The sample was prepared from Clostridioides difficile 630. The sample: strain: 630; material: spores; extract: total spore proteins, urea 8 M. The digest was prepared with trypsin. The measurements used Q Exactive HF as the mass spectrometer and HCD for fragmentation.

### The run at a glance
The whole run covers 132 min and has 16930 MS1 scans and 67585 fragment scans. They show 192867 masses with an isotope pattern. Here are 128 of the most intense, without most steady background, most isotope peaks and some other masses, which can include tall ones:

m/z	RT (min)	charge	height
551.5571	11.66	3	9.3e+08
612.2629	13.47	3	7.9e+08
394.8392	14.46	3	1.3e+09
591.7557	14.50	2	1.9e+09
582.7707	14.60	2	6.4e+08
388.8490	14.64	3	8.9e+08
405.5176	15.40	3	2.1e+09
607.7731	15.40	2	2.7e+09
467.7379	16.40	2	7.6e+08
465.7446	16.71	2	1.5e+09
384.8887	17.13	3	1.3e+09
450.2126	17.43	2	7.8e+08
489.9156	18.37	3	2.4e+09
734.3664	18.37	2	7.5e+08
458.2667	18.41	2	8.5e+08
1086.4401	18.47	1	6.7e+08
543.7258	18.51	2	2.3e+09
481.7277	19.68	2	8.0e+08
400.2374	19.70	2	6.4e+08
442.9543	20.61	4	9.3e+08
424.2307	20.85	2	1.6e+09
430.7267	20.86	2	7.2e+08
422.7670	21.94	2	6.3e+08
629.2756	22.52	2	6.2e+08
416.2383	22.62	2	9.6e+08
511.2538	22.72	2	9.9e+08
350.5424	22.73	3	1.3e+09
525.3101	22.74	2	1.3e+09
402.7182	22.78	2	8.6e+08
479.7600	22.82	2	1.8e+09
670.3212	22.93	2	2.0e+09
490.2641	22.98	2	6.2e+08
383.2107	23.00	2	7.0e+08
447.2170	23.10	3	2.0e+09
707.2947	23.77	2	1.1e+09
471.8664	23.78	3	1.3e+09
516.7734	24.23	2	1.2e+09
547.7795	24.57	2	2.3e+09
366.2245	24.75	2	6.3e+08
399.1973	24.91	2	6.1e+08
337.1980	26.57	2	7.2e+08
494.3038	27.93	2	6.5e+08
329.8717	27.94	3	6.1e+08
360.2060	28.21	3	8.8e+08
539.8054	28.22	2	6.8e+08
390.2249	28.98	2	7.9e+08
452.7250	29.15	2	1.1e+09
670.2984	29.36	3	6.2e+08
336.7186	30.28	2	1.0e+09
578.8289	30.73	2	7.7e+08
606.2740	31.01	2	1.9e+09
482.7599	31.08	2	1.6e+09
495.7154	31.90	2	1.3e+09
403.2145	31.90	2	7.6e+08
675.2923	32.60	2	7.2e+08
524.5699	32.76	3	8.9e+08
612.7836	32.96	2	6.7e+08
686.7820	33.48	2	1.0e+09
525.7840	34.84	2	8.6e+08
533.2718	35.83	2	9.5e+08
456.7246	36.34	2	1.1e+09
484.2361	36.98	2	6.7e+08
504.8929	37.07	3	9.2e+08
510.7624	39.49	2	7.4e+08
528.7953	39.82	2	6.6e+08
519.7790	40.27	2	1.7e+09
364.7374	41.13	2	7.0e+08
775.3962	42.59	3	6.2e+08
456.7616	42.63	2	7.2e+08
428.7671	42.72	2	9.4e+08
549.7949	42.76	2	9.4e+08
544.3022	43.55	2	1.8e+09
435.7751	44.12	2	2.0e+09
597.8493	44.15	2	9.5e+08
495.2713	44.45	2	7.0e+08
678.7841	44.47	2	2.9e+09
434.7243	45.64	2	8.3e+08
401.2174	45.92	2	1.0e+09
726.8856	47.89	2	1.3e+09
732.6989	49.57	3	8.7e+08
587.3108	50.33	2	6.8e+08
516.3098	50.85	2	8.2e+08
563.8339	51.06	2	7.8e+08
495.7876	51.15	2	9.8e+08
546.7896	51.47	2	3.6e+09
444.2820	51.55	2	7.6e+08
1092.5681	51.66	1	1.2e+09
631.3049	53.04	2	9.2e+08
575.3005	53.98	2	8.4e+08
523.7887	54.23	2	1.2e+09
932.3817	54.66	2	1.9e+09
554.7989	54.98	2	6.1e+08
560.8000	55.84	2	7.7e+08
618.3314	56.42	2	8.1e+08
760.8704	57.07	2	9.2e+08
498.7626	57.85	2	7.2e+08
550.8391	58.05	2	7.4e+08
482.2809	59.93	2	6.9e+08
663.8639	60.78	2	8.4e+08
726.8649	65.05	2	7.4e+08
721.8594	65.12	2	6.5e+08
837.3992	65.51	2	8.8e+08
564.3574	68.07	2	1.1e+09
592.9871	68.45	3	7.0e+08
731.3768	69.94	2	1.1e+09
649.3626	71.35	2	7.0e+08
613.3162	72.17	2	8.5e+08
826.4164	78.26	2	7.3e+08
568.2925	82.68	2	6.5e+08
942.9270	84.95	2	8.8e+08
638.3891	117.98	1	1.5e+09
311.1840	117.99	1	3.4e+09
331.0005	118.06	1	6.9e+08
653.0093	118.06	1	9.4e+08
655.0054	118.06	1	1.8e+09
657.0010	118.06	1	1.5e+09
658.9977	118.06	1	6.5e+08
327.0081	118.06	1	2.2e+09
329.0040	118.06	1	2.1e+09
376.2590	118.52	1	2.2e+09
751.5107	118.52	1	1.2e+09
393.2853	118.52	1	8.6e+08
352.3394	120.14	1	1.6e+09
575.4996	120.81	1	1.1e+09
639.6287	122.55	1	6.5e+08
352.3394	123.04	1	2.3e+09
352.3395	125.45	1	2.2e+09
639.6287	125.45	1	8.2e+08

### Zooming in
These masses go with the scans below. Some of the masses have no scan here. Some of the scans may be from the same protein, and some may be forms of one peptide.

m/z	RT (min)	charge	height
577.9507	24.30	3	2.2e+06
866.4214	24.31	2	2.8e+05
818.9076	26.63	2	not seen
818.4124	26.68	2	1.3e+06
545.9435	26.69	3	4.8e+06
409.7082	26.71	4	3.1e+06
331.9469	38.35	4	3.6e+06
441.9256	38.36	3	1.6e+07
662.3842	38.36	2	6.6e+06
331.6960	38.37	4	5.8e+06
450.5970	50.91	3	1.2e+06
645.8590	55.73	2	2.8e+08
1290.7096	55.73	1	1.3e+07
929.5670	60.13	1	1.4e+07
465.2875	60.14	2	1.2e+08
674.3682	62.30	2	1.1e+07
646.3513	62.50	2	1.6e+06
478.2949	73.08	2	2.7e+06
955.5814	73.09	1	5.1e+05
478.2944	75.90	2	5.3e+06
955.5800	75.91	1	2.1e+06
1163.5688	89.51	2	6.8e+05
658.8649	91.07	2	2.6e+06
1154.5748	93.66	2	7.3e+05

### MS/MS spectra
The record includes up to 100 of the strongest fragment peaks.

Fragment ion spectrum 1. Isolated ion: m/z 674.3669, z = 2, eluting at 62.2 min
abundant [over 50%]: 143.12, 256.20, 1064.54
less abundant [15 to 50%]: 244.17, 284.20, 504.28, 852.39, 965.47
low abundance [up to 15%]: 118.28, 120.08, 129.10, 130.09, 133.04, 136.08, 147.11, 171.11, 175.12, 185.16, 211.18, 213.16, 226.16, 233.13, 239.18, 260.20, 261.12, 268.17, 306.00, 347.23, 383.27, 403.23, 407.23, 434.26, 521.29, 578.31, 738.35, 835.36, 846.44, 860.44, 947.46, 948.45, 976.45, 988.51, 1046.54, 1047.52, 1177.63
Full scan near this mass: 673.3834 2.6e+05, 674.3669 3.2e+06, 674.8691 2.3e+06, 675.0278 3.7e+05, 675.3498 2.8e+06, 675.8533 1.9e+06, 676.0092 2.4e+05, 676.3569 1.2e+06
Match: [Carbamidomethyl]-ILVLNC[Carbamidomethyl]GSSSLK - 80%
Matched peaks: y1-18 = 129.10 | y1-17 = 130.09 | immonium C(cam) = 133.04 | a1 = 143.12 | y1 = 147.11 | b1 = 171.11 | int LV-28 = 185.16 | int LV = 213.16 | a2 = 256.20 | y2 = 260.20 | b2 = 284.20 | y3 = 347.23 | b3 = 383.27 | y4 = 434.26 | y5 = 521.29 | y6 = 578.31 | y7 = 738.35 | y8-17 = 835.36 | y8 = 852.39 | y9-18 = 947.46 | y9-17 = 948.45 | y9 = 965.47 | y10-18 = 1046.54 | y10-17 = 1047.52 | y10 = 1064.54 | y11 = 1177.63

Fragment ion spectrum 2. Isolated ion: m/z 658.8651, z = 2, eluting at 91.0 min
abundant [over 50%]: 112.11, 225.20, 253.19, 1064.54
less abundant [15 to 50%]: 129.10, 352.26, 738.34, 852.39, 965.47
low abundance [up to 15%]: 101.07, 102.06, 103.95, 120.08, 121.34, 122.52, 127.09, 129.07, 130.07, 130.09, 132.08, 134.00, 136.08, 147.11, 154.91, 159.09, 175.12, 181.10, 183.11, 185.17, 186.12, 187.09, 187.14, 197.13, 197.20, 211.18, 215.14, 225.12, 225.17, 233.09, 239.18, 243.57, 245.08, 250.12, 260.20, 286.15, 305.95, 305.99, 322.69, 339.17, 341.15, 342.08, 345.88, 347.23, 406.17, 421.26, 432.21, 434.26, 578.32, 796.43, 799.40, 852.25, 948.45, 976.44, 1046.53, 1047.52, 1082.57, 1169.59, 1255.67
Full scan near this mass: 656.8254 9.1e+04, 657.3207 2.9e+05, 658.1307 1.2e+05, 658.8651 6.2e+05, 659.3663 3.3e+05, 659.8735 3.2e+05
Match: [Delta:H(2)C(2)]-ILVLNC[Carbamidomethyl]GSSSLK - 70%
Matched peaks: a1 = 112.11 | y1-18 = 129.10 | y1-17 = 130.09 | y1 = 147.11 | a2 = 225.20 | b2 = 253.19 | y2 = 260.20 | y3 = 347.23 | b3 = 352.26 | y4 = 434.26 | y6 = 578.32 | y7 = 738.34 | b7 = 796.43 | y8 = 852.39 | y9-17 = 948.45 | y9 = 965.47 | y10-18 = 1046.53 | y10-17 = 1047.52 | y10 = 1064.54

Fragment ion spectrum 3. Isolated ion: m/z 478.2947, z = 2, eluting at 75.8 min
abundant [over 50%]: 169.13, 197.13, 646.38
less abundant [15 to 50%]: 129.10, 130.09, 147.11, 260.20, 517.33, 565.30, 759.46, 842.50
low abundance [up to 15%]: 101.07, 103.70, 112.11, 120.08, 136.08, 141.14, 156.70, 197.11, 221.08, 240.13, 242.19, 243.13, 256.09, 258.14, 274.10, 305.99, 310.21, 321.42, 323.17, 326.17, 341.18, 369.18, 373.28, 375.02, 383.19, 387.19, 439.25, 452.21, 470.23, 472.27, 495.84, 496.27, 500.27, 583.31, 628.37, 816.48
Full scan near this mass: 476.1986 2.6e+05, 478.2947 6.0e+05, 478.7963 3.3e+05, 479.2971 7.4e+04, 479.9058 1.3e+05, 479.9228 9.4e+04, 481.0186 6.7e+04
Match: [Delta:H(2)C(2)]-IGIEGSILK - 85%
Matched peaks: a1 = 112.11 | y1-18 = 129.10 | y1-17 = 130.09 | y1 = 147.11 | a2 = 169.13 | b2 = 197.13 | int GSI-18 = 240.13 | y2-18 = 242.19 | int IE = 243.13 | int EGS-18 = 256.09 | int GSI = 258.14 | y2 = 260.20 | int EGS = 274.10 | b3 = 310.21 | y3 = 373.28 | int IEGS = 387.19 | b4 = 439.25 | b5 = 496.27 | y5 = 517.33 | b6-18 = 565.30 | b6 = 583.31 | y6-18 = 628.37 | y6 = 646.38 | y7 = 759.46 | y8 = 816.48

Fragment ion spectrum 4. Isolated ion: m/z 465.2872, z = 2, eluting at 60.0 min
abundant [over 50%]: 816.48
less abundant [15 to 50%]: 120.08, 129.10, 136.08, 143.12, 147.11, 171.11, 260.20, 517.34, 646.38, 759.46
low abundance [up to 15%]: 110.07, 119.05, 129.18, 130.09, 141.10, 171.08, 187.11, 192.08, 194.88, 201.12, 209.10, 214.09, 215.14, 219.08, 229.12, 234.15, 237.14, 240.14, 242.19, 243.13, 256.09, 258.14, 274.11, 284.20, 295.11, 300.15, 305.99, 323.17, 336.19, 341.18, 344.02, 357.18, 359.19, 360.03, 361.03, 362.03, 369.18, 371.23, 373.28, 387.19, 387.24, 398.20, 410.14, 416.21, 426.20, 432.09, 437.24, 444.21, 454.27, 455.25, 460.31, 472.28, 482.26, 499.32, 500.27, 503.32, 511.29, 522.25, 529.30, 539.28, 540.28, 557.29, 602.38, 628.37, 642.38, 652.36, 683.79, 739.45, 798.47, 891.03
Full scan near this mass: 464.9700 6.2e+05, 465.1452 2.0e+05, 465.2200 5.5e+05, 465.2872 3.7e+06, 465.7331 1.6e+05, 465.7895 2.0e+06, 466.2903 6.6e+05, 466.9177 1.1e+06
Relative to scan 3, this peptide measures about 26.01 Da lighter. Shared peaks include scan 3's y1, y2, y3, y5, y6, y7 and y8. Shifted by that mass: scan 3's b2 to 171.11, b3 to 284.20, b6 to 557.29.
Match: IGIEGSILK - 99%
Matched peaks: y1-18 = 129.10 | y1-17 = 130.09 | a2 = 143.12 | y1 = 147.11 | b2 = 171.11 | int SI = 201.12 | int IE-28 = 215.14 | int GSI-18 = 240.14 | y2-18 = 242.19 | int IE = 243.13 | int EGS-18 = 256.09 | int GSI = 258.14 | y2 = 260.20 | int EGS = 274.11 | b3 = 284.20 | int GIE = 300.15 | int GIEG = 357.18 | y7-18(2+) = 371.23 | y3 = 373.28 | int IEGS = 387.19 | y4 = 460.31 | y5-18 = 499.32 | y5 = 517.34 | a6 = 529.30 | b6-18 = 539.28 | b6 = 557.29 | y6-18 = 628.37 | y6 = 646.38 | b7-18 = 652.36 | y7 = 759.46 | y8-18 = 798.47 | y8 = 816.48

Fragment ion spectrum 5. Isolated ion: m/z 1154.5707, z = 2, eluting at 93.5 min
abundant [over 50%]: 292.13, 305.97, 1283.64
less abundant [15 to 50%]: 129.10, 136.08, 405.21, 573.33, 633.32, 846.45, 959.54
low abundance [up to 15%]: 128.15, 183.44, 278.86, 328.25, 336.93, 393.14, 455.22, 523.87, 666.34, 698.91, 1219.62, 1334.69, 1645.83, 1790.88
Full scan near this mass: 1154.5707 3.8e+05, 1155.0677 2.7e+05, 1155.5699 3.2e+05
Match: YQLIDMNNEEVLC[Carbamidomethyl]IGLVER - 90%
Matched peaks: immonium Y = 136.08 | b2 = 292.13 | b3 = 405.21 | y5 = 573.33 | b5 = 633.32 | y7 = 846.45 | y8 = 959.54

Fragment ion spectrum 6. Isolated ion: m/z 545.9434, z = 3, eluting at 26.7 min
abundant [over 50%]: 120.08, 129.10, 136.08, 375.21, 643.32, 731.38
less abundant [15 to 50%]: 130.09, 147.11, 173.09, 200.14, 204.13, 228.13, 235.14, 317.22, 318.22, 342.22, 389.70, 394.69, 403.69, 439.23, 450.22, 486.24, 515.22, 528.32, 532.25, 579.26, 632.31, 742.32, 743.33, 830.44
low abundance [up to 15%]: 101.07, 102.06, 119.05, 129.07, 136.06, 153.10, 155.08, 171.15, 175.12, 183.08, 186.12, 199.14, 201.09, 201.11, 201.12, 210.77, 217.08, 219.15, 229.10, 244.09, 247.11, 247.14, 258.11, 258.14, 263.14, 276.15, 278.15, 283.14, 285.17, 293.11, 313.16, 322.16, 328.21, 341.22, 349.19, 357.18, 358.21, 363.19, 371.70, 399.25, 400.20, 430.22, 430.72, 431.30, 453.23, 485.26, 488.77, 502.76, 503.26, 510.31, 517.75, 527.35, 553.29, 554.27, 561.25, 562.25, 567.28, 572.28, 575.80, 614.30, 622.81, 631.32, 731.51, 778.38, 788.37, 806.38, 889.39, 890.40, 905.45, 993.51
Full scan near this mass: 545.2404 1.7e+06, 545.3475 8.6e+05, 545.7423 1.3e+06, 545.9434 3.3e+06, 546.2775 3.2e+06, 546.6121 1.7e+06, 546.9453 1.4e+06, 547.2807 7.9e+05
Match: AGRDDKYVVEQPMK - 99%
Matched peaks: a2 = 101.07 | immonium E = 102.06 | b2 = 129.07 | y1-18 = 129.10 | y1-17 = 130.09 | immonium Y = 136.08 | y1 = 147.11 | int VV-28 = 171.15 | int VV = 199.14 | int PM-28 = 201.11 | int PM = 229.10 | int YV-28 = 235.14 | int EQ = 258.11 | int YV = 263.14 | y2 = 278.15 | b3 = 285.17 | b6-18(2+) = 313.16 | b6(2+) = 322.16 | int VEQ = 357.18 | y3 = 375.21 | b7-18(2+) = 394.69 | b4 = 400.20 | b7(2+) = 403.69 | b8(2+) = 453.23 | y4-18 = 485.26 | y4-17 = 486.24 | b9(2+) = 502.76 | y4 = 503.26 | b5 = 515.22 | b10(2+) = 567.28 | y5-18 = 614.30 | b11(2+) = 631.32 | y5 = 632.31 | b6 = 643.32 | y6 = 731.38 | a7 = 778.38 | b7-18 = 788.37 | b7 = 806.38 | y7 = 830.44 | b8 = 905.45 | y8 = 993.51

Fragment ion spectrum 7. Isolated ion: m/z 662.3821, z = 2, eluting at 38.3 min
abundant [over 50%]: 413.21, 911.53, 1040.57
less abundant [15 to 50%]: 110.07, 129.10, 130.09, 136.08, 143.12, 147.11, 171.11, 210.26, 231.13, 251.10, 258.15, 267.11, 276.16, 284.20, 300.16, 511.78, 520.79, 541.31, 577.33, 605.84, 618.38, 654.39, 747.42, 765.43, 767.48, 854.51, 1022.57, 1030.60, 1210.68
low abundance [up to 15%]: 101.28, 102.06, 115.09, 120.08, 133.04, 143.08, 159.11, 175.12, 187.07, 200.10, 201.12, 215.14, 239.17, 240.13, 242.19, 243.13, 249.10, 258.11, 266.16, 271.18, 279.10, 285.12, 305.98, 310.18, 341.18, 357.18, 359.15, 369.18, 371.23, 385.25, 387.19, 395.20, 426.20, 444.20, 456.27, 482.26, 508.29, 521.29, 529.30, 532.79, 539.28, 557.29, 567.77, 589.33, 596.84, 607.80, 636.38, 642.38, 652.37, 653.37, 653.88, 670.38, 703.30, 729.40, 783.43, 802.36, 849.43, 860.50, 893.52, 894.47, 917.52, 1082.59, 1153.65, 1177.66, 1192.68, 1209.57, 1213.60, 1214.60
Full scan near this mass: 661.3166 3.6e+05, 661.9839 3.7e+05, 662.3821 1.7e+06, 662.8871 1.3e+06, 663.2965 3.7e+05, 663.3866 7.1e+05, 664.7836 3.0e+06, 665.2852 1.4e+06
Compared with scan 4, this peptide measures about 394.19 Da heavier. Recurring here: that scan's b2, b3, b6 and y1. Shifted by that mass: that scan's y2 to 654.39 (y5 here), y3 to 767.48 (y6 here), y4 to 854.51 (y7 here), y5 to 911.53 (y8 here), y6 to 1040.57 (y9 here).
Match: IGIEGSILKHEK - 99%
Matched peaks: immonium E = 102.06 | immonium H = 110.07 | y1-18 = 129.10 | y1-17 = 130.09 | a2 = 143.12 | y1 = 147.11 | b2 = 171.11 | int EG = 187.07 | int SI = 201.12 | int IE-28 = 215.14 | int LK = 242.19 | int IE = 243.13 | int HE-18 = 249.10 | y2-18 = 258.15 | int HE = 267.11 | y2 = 276.16 | b3 = 284.20 | int GIE = 300.16 | int GIEG = 357.18 | int GSIL = 371.23 | int IEGS = 387.19 | y3-18 = 395.20 | y3 = 413.21 | y8(2+) = 456.27 | int LKHE = 508.29 | y9-18(2+) = 511.78 | y9(2+) = 520.79 | a6 = 529.30 | b6-18 = 539.28 | y4 = 541.31 | b6 = 557.29 | y10(2+) = 577.33 | b11(2+) = 589.33 | y11-18(2+) = 596.84 | y11(2+) = 605.84 | y5-18 = 636.38 | a7 = 642.38 | b7-18 = 652.37 | precursor-18(2+) = 653.37 | precursor-17(2+) = 653.88 | y5 = 654.39 | b7 = 670.38 | y6 = 767.48 | y7 = 854.51 | y8-18 = 893.52 | y8 = 911.53 | y9-18 = 1022.57 | b10-18 = 1030.60 | y9 = 1040.57 | y10 = 1153.65 | b11 = 1177.66 | y11-18 = 1192.68 | y11 = 1210.68

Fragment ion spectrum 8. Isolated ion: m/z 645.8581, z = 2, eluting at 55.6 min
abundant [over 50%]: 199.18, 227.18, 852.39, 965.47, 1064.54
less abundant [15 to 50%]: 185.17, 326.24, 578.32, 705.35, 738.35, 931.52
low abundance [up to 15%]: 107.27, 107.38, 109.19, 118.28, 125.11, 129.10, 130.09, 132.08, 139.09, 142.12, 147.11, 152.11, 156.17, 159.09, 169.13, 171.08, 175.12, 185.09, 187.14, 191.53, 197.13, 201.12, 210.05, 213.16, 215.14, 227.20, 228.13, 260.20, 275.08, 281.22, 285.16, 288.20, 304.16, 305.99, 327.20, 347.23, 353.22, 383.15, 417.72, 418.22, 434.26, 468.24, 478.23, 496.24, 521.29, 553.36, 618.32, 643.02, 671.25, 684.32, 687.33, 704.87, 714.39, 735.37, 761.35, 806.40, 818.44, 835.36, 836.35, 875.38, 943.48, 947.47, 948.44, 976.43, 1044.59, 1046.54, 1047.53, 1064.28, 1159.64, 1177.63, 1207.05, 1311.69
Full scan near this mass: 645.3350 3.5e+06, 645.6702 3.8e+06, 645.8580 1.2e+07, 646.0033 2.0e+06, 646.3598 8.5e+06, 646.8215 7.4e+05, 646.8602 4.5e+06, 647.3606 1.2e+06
Match: ILVLNC[Carbamidomethyl]GSSSLK - 99%
Matched peaks: y1-18 = 129.10 | y1-17 = 130.09 | y1 = 147.11 | int LV-28 = 185.17 | a2 = 199.18 | int SL = 201.12 | int LV = 213.16 | b2 = 227.18 | int LN = 228.13 | y2 = 260.20 | int NC[Carbamidomethyl] = 275.08 | b3 = 326.24 | int VLN = 327.20 | y3 = 347.23 | y4 = 434.26 | y5 = 521.29 | y6 = 578.32 | y7 = 738.35 | y8-17 = 835.36 | y8 = 852.39 | y9-18 = 947.47 | y9-17 = 948.44 | y9 = 965.47 | y10 = 1064.54 | y11 = 1177.63

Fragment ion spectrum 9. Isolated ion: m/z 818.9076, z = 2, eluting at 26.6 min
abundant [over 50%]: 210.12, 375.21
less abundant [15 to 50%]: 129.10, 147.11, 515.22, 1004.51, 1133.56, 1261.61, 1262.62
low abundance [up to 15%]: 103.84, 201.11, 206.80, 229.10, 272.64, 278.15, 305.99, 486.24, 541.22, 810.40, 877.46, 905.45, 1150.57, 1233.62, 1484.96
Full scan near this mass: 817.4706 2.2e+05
Match: AGRDDKYVVEQPMK isolated at M+1 - 85%; or AGRDDKYVVEQ[Deamidated]PMK - 5%
Matched peaks under the best match: y1-18 = 129.10 | y1 = 147.11 | int PM-28 = 201.11 | int PM = 229.10 | y2 = 278.15 | y3 = 375.21 | y4-17 = 486.24 | b5 = 515.22 | a8 = 877.46 | b8 = 905.45 | b9 = 1004.51 | b10 = 1133.56 | a11 = 1233.62 | b11 = 1261.61 | b11+i = 1262.62

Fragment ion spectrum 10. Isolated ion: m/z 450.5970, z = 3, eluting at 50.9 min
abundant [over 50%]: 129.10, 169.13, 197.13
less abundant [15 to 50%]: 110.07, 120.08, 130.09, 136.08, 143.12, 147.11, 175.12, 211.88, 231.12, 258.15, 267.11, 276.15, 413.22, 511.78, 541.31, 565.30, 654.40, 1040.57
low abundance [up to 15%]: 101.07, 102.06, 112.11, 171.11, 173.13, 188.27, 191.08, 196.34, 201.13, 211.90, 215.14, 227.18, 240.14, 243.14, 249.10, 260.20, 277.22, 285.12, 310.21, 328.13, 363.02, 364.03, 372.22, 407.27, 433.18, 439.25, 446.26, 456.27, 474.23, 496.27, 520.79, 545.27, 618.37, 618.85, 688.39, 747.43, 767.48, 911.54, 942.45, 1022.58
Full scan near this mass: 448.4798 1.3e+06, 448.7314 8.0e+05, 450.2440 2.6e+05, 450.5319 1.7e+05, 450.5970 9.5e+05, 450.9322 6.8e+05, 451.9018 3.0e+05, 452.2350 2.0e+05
Against scan 7, the neutral mass is about 26.02 Da heavier. Recurring here: scan 7's y3, y4, y5, y6, y8, y8(2+), y9 and y9(2+). Moved by the same mass: scan 7's b2 to 197.13, b3 to 310.21.
Match: [Delta:H(2)C(2)]-IGIEGSILKHEK - 85%
Matched peaks: immonium E = 102.06 | immonium H = 110.07 | a1 = 112.11 | y1-18 = 129.10 | y1-17 = 130.09 | int GI-28 = 143.12 | y1 = 147.11 | a2 = 169.13 | int GI = 171.11 | int SI-28 = 173.13 | b2 = 197.13 | int SI = 201.13 | int IE-28 = 215.14 | int IL = 227.18 | int IE = 243.14 | int HE-18 = 249.10 | y2-18 = 258.15 | int HE = 267.11 | y2 = 276.15 | b3 = 310.21 | y3 = 413.22 | b4 = 439.25 | y8(2+) = 456.27 | b5 = 496.27 | y9-18(2+) = 511.78 | y9(2+) = 520.79 | y4 = 541.31 | b6-18 = 565.30 | y5 = 654.40 | y6 = 767.48 | y8 = 911.54 | y9-18 = 1022.58 | y9 = 1040.57

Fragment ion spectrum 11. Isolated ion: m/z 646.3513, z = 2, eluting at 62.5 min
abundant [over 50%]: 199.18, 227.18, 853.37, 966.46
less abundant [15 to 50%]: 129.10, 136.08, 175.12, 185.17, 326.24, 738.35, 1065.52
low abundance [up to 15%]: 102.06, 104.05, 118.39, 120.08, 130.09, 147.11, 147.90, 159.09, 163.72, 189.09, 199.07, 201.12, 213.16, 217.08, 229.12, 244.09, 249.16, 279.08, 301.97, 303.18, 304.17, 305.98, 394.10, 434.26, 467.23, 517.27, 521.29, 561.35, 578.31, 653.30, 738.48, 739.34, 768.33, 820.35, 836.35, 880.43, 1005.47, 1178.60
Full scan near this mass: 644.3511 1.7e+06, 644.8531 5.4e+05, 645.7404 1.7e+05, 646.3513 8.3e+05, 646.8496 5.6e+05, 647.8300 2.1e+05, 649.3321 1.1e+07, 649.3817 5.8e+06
Against scan 8, this peptide measures about 0.99 Da heavier. Shared peaks include scan 8's b2, b3, y1, y4, y5, y6 and y7. Shifted by that mass: that scan's y8 to 853.37, y9 to 966.46, y10 to 1065.52, y11 to 1178.60.
Match: ILVLN[Deamidated]C[Carbamidomethyl]GSSSLK - 99%
Matched peaks: y1-18 = 129.10 | y1-17 = 130.09 | y1 = 147.11 | int LV-28 = 185.17 | a2 = 199.18 | int SL = 201.12 | int LV = 213.16 | b2 = 227.18 | int LN[Deamidated] = 229.12 | b3 = 326.24 | y4 = 434.26 | y5 = 521.29 | y6 = 578.31 | y7 = 738.35 | y8-17 = 836.35 | y8 = 853.37 | y9 = 966.46 | y10 = 1065.52 | y11 = 1178.60

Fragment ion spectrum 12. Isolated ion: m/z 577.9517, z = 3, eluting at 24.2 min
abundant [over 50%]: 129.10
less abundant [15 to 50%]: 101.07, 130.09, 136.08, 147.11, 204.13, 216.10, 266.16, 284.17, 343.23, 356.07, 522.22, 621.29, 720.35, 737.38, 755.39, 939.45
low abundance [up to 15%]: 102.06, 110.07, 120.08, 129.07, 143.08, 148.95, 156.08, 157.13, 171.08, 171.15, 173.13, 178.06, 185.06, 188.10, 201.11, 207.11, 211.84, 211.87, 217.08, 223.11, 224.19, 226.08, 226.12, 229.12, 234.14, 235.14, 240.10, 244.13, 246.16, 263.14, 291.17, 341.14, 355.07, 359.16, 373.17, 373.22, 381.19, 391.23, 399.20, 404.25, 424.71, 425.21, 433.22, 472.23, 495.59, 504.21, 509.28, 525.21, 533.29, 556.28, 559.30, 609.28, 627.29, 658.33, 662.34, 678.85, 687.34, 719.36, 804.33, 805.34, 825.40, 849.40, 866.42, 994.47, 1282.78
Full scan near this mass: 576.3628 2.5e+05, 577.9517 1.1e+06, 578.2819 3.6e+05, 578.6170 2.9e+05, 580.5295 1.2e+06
Match: DDKYVVEQPMKDHK - 99%
Matched peaks: immonium Q = 101.07 | immonium E = 102.06 | immonium H = 110.07 | y1-18 = 129.10 | y1-17 = 130.09 | immonium Y = 136.08 | y1 = 147.11 | b3-18(2+) = 171.08 | y2-18 = 266.16 | y2 = 284.17 | b3-18 = 341.14 | b3 = 359.16 | y3-18 = 381.19 | int KYV = 391.23 | y3 = 399.20 | b7(2+) = 425.21 | y7-18(2+) = 433.22 | int PMKD = 472.23 | b4-18 = 504.21 | b4 = 522.22 | y9(2+) = 556.28 | int PMKDH = 609.28 | b5 = 621.29 | y5 = 658.33 | y6-18 = 737.38 | y6 = 755.39 | b7 = 849.40 | y7-17 = 866.42 | y8-18 = 994.47

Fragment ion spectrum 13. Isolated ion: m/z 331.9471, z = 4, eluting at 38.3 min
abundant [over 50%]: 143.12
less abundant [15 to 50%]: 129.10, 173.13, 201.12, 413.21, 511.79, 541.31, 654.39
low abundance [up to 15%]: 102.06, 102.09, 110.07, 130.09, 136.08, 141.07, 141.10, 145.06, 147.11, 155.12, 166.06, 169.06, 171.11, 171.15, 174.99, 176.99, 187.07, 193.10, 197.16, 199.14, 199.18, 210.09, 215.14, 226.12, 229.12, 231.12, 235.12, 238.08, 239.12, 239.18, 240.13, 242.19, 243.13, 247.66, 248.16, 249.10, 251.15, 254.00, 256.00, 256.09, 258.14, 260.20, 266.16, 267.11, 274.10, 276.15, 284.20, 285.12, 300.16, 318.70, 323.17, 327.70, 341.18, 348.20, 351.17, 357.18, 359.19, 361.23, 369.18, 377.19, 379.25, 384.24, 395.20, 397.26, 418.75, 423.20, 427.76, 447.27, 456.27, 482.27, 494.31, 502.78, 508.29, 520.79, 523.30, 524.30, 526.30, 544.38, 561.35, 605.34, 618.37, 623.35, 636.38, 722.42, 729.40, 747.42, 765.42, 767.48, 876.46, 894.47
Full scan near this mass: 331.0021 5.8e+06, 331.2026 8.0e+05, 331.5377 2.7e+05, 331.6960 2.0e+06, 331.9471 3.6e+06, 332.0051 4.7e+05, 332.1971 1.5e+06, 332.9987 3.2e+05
Match: IGIEGSILKHEK isolated at M+1 - 99%
Matched peaks: immonium E = 102.06 | immonium H = 110.07 | y1-18 = 129.10 | y1-17 = 130.09 | a2 = 143.12 | int GS = 145.06 | y1 = 147.11 | int EG-18 = 169.06 | b2 = 171.11 | int SI-28 = 173.13 | int EG = 187.07 | int SI = 201.12 | int IE-28 = 215.14 | int HE-28 = 239.12 | int LK = 242.19 | int IE = 243.13 | int HE-18 = 249.10 | int EGS-18 = 256.09 | y2-18 = 258.14 | int KH = 266.16 | int HE = 267.11 | int EGS = 274.10 | y2 = 276.15 | b3 = 284.20 | int GIE = 300.16 | y5-18(2+) = 318.70 | y5(2+) = 327.70 | int GIEG = 357.18 | int LKH = 379.25 | y6(2+) = 384.24 | y3-18 = 395.20 | y3 = 413.21 | y7-18(2+) = 418.75 | y7(2+) = 427.76 | y8-18(2+) = 447.27 | y8(2+) = 456.27 | int LKHE = 508.29 | y9-18(2+) = 511.79 | y9(2+) = 520.79 | y4-18 = 523.30 | y4 = 541.31 | y5-18 = 636.38 | y5 = 654.39 | y6 = 767.48

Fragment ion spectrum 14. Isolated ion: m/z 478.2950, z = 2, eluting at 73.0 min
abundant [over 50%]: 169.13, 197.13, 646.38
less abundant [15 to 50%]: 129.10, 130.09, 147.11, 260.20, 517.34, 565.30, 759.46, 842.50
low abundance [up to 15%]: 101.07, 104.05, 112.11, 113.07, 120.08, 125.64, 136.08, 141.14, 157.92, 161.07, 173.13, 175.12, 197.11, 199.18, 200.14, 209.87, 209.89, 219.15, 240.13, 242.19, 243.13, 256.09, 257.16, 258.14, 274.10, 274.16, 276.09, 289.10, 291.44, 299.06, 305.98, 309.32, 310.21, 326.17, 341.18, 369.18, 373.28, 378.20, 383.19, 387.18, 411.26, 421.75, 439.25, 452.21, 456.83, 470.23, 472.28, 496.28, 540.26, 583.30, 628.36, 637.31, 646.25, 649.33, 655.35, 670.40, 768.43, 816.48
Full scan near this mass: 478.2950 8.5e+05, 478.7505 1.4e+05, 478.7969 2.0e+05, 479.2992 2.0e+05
Same precursor as scan 3, but 3 min earlier. Shared peaks include scan 3's b6, y1, y2, y3, y5, y6, y7 and y8.
Match: [Delta:H(2)C(2)]-IGIEGSILK - 85%
Matched peaks: a1 = 112.11 | y1-18 = 129.10 | y1-17 = 130.09 | y1 = 147.11 | a2 = 169.13 | b2 = 197.13 | int GSI-18 = 240.13 | y2-18 = 242.19 | int IE = 243.13 | int EGS-18 = 256.09 | int GSI = 258.14 | y2 = 260.20 | int EGS = 274.10 | b3 = 310.21 | y3 = 373.28 | a4 = 411.26 | b4 = 439.25 | b5 = 496.28 | y5 = 517.34 | b6-18 = 565.30 | b6 = 583.30 | y6-18 = 628.36 | y6 = 646.38 | y7 = 759.46 | y8 = 816.48

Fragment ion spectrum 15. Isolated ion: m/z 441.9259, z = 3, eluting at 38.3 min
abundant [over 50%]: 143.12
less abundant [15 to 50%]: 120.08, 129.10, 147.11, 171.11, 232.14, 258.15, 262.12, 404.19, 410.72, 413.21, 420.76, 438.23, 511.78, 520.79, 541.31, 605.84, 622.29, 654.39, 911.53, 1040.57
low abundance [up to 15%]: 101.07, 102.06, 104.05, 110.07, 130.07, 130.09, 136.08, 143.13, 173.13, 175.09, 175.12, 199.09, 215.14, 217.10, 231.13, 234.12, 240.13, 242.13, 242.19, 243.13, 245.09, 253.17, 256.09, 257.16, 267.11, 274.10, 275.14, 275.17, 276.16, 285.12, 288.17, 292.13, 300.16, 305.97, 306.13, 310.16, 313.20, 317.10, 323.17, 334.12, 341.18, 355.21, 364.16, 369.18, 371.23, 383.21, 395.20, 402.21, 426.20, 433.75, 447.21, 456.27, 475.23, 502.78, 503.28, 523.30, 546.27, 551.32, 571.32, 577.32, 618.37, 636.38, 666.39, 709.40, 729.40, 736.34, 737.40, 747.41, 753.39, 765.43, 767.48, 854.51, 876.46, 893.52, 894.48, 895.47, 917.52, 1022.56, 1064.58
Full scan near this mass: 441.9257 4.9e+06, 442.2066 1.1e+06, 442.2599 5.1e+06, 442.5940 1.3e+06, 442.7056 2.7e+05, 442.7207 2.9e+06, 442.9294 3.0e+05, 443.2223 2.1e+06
Same neutral mass as scan 7, at another charge and at about the same time. Recurring here: scan 7's y5, y6, y7, y8, y8(2+), y9, y9(2+) and y11(2+).
Match: IGIEGSILKHEK - 99%
Matched peaks: immonium E = 102.06 | immonium H = 110.07 | y1-18 = 129.10 | y1-17 = 130.09 | a2 = 143.12 | y1 = 147.11 | b2 = 171.11 | int IE-28 = 215.14 | int LK = 242.19 | int IE = 243.13 | int EGS-18 = 256.09 | y2-18 = 258.15 | int HE = 267.11 | int EGS = 274.10 | y2 = 276.16 | int GIE = 300.16 | int GSIL = 371.23 | y3-18 = 395.20 | y3 = 413.21 | y8(2+) = 456.27 | y9-18(2+) = 511.78 | y9(2+) = 520.79 | y4-18 = 523.30 | y4 = 541.31 | y11(2+) = 605.84 | y5-18 = 636.38 | y5 = 654.39 | y6 = 767.48 | y7 = 854.51 | y8-18 = 893.52 | y8 = 911.53 | y9-18 = 1022.56 | y9 = 1040.57

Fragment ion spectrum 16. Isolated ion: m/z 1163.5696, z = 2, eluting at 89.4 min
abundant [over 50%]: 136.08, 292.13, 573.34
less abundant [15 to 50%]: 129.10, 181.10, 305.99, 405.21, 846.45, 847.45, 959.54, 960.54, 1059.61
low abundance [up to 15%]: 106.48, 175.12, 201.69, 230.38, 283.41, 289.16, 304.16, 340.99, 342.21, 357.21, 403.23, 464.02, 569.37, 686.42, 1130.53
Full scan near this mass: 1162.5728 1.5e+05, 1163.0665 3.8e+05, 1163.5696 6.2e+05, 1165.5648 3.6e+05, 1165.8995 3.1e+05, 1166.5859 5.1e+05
Match: YQLIDM[Oxidation]NNEEVLC[Carbamidomethyl]IGLVER isolated at M+2 - 98%
Matched peaks: immonium Y = 136.08 | y1 = 175.12 | b2 = 292.13 | y2 = 304.16 | y3 = 403.23 | b3 = 405.21 | y5 = 573.34 | y6 = 686.42 | y7 = 846.45 | y7+i = 847.45 | y8 = 959.54 | y8+i = 960.54

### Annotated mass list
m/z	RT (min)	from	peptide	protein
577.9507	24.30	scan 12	DDKYVVEQPMKDHK	ackA
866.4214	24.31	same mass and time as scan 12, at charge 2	DDKYVVEQPMKDHK	ackA
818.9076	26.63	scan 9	AGRDDKYVVEQPMK isolated at M+1	ackA
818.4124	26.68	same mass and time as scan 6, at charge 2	AGRDDKYVVEQPMK	ackA
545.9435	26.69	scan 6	AGRDDKYVVEQPMK	ackA
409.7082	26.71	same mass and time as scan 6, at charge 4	AGRDDKYVVEQPMK	ackA
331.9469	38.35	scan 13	IGIEGSILKHEK isolated at M+1	ackA
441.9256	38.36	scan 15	IGIEGSILKHEK	ackA
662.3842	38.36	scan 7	IGIEGSILKHEK	ackA
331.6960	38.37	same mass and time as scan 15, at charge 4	IGIEGSILKHEK	ackA
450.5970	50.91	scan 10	[Delta:H(2)C(2)]-IGIEGSILKHEK	ackA
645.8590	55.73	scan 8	ILVLNC[Carbamidomethyl]GSSSLK	ackA
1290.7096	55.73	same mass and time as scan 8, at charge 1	ILVLNC[Carbamidomethyl]GSSSLK	ackA
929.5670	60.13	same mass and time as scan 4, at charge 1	IGIEGSILK	ackA
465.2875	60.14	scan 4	IGIEGSILK	ackA
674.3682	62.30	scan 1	[Carbamidomethyl]-ILVLNC[Carbamidomethyl]GSSSLK (uncertain)	ackA, if the peptide is right
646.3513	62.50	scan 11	ILVLN[Deamidated]C[Carbamidomethyl]GSSSLK	ackA
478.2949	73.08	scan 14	[Delta:H(2)C(2)]-IGIEGSILK	ackA
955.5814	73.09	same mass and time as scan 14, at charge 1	[Delta:H(2)C(2)]-IGIEGSILK	ackA
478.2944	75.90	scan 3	[Delta:H(2)C(2)]-IGIEGSILK	ackA
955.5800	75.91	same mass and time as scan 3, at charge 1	[Delta:H(2)C(2)]-IGIEGSILK	ackA
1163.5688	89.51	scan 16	YQLIDM[Oxidation]NNEEVLC[Carbamidomethyl]IGLVER isolated at M+2	ackA
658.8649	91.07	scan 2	[Delta:H(2)C(2)]-ILVLNC[Carbamidomethyl]GSSSLK (uncertain)	ackA, if the peptide is right
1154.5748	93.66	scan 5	YQLIDMNNEEVLC[Carbamidomethyl]IGLVER	ackA

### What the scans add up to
- Scans 3, 4, 5, 6, 7, 8, 9, 10, 11, 12, 13, 14, 15 and 16: 6 peptides of Acetate kinase (ackA, Q18B36). These scans cover residues 3-62 of its 398 residues. Scans 1 and 2 may belong here too.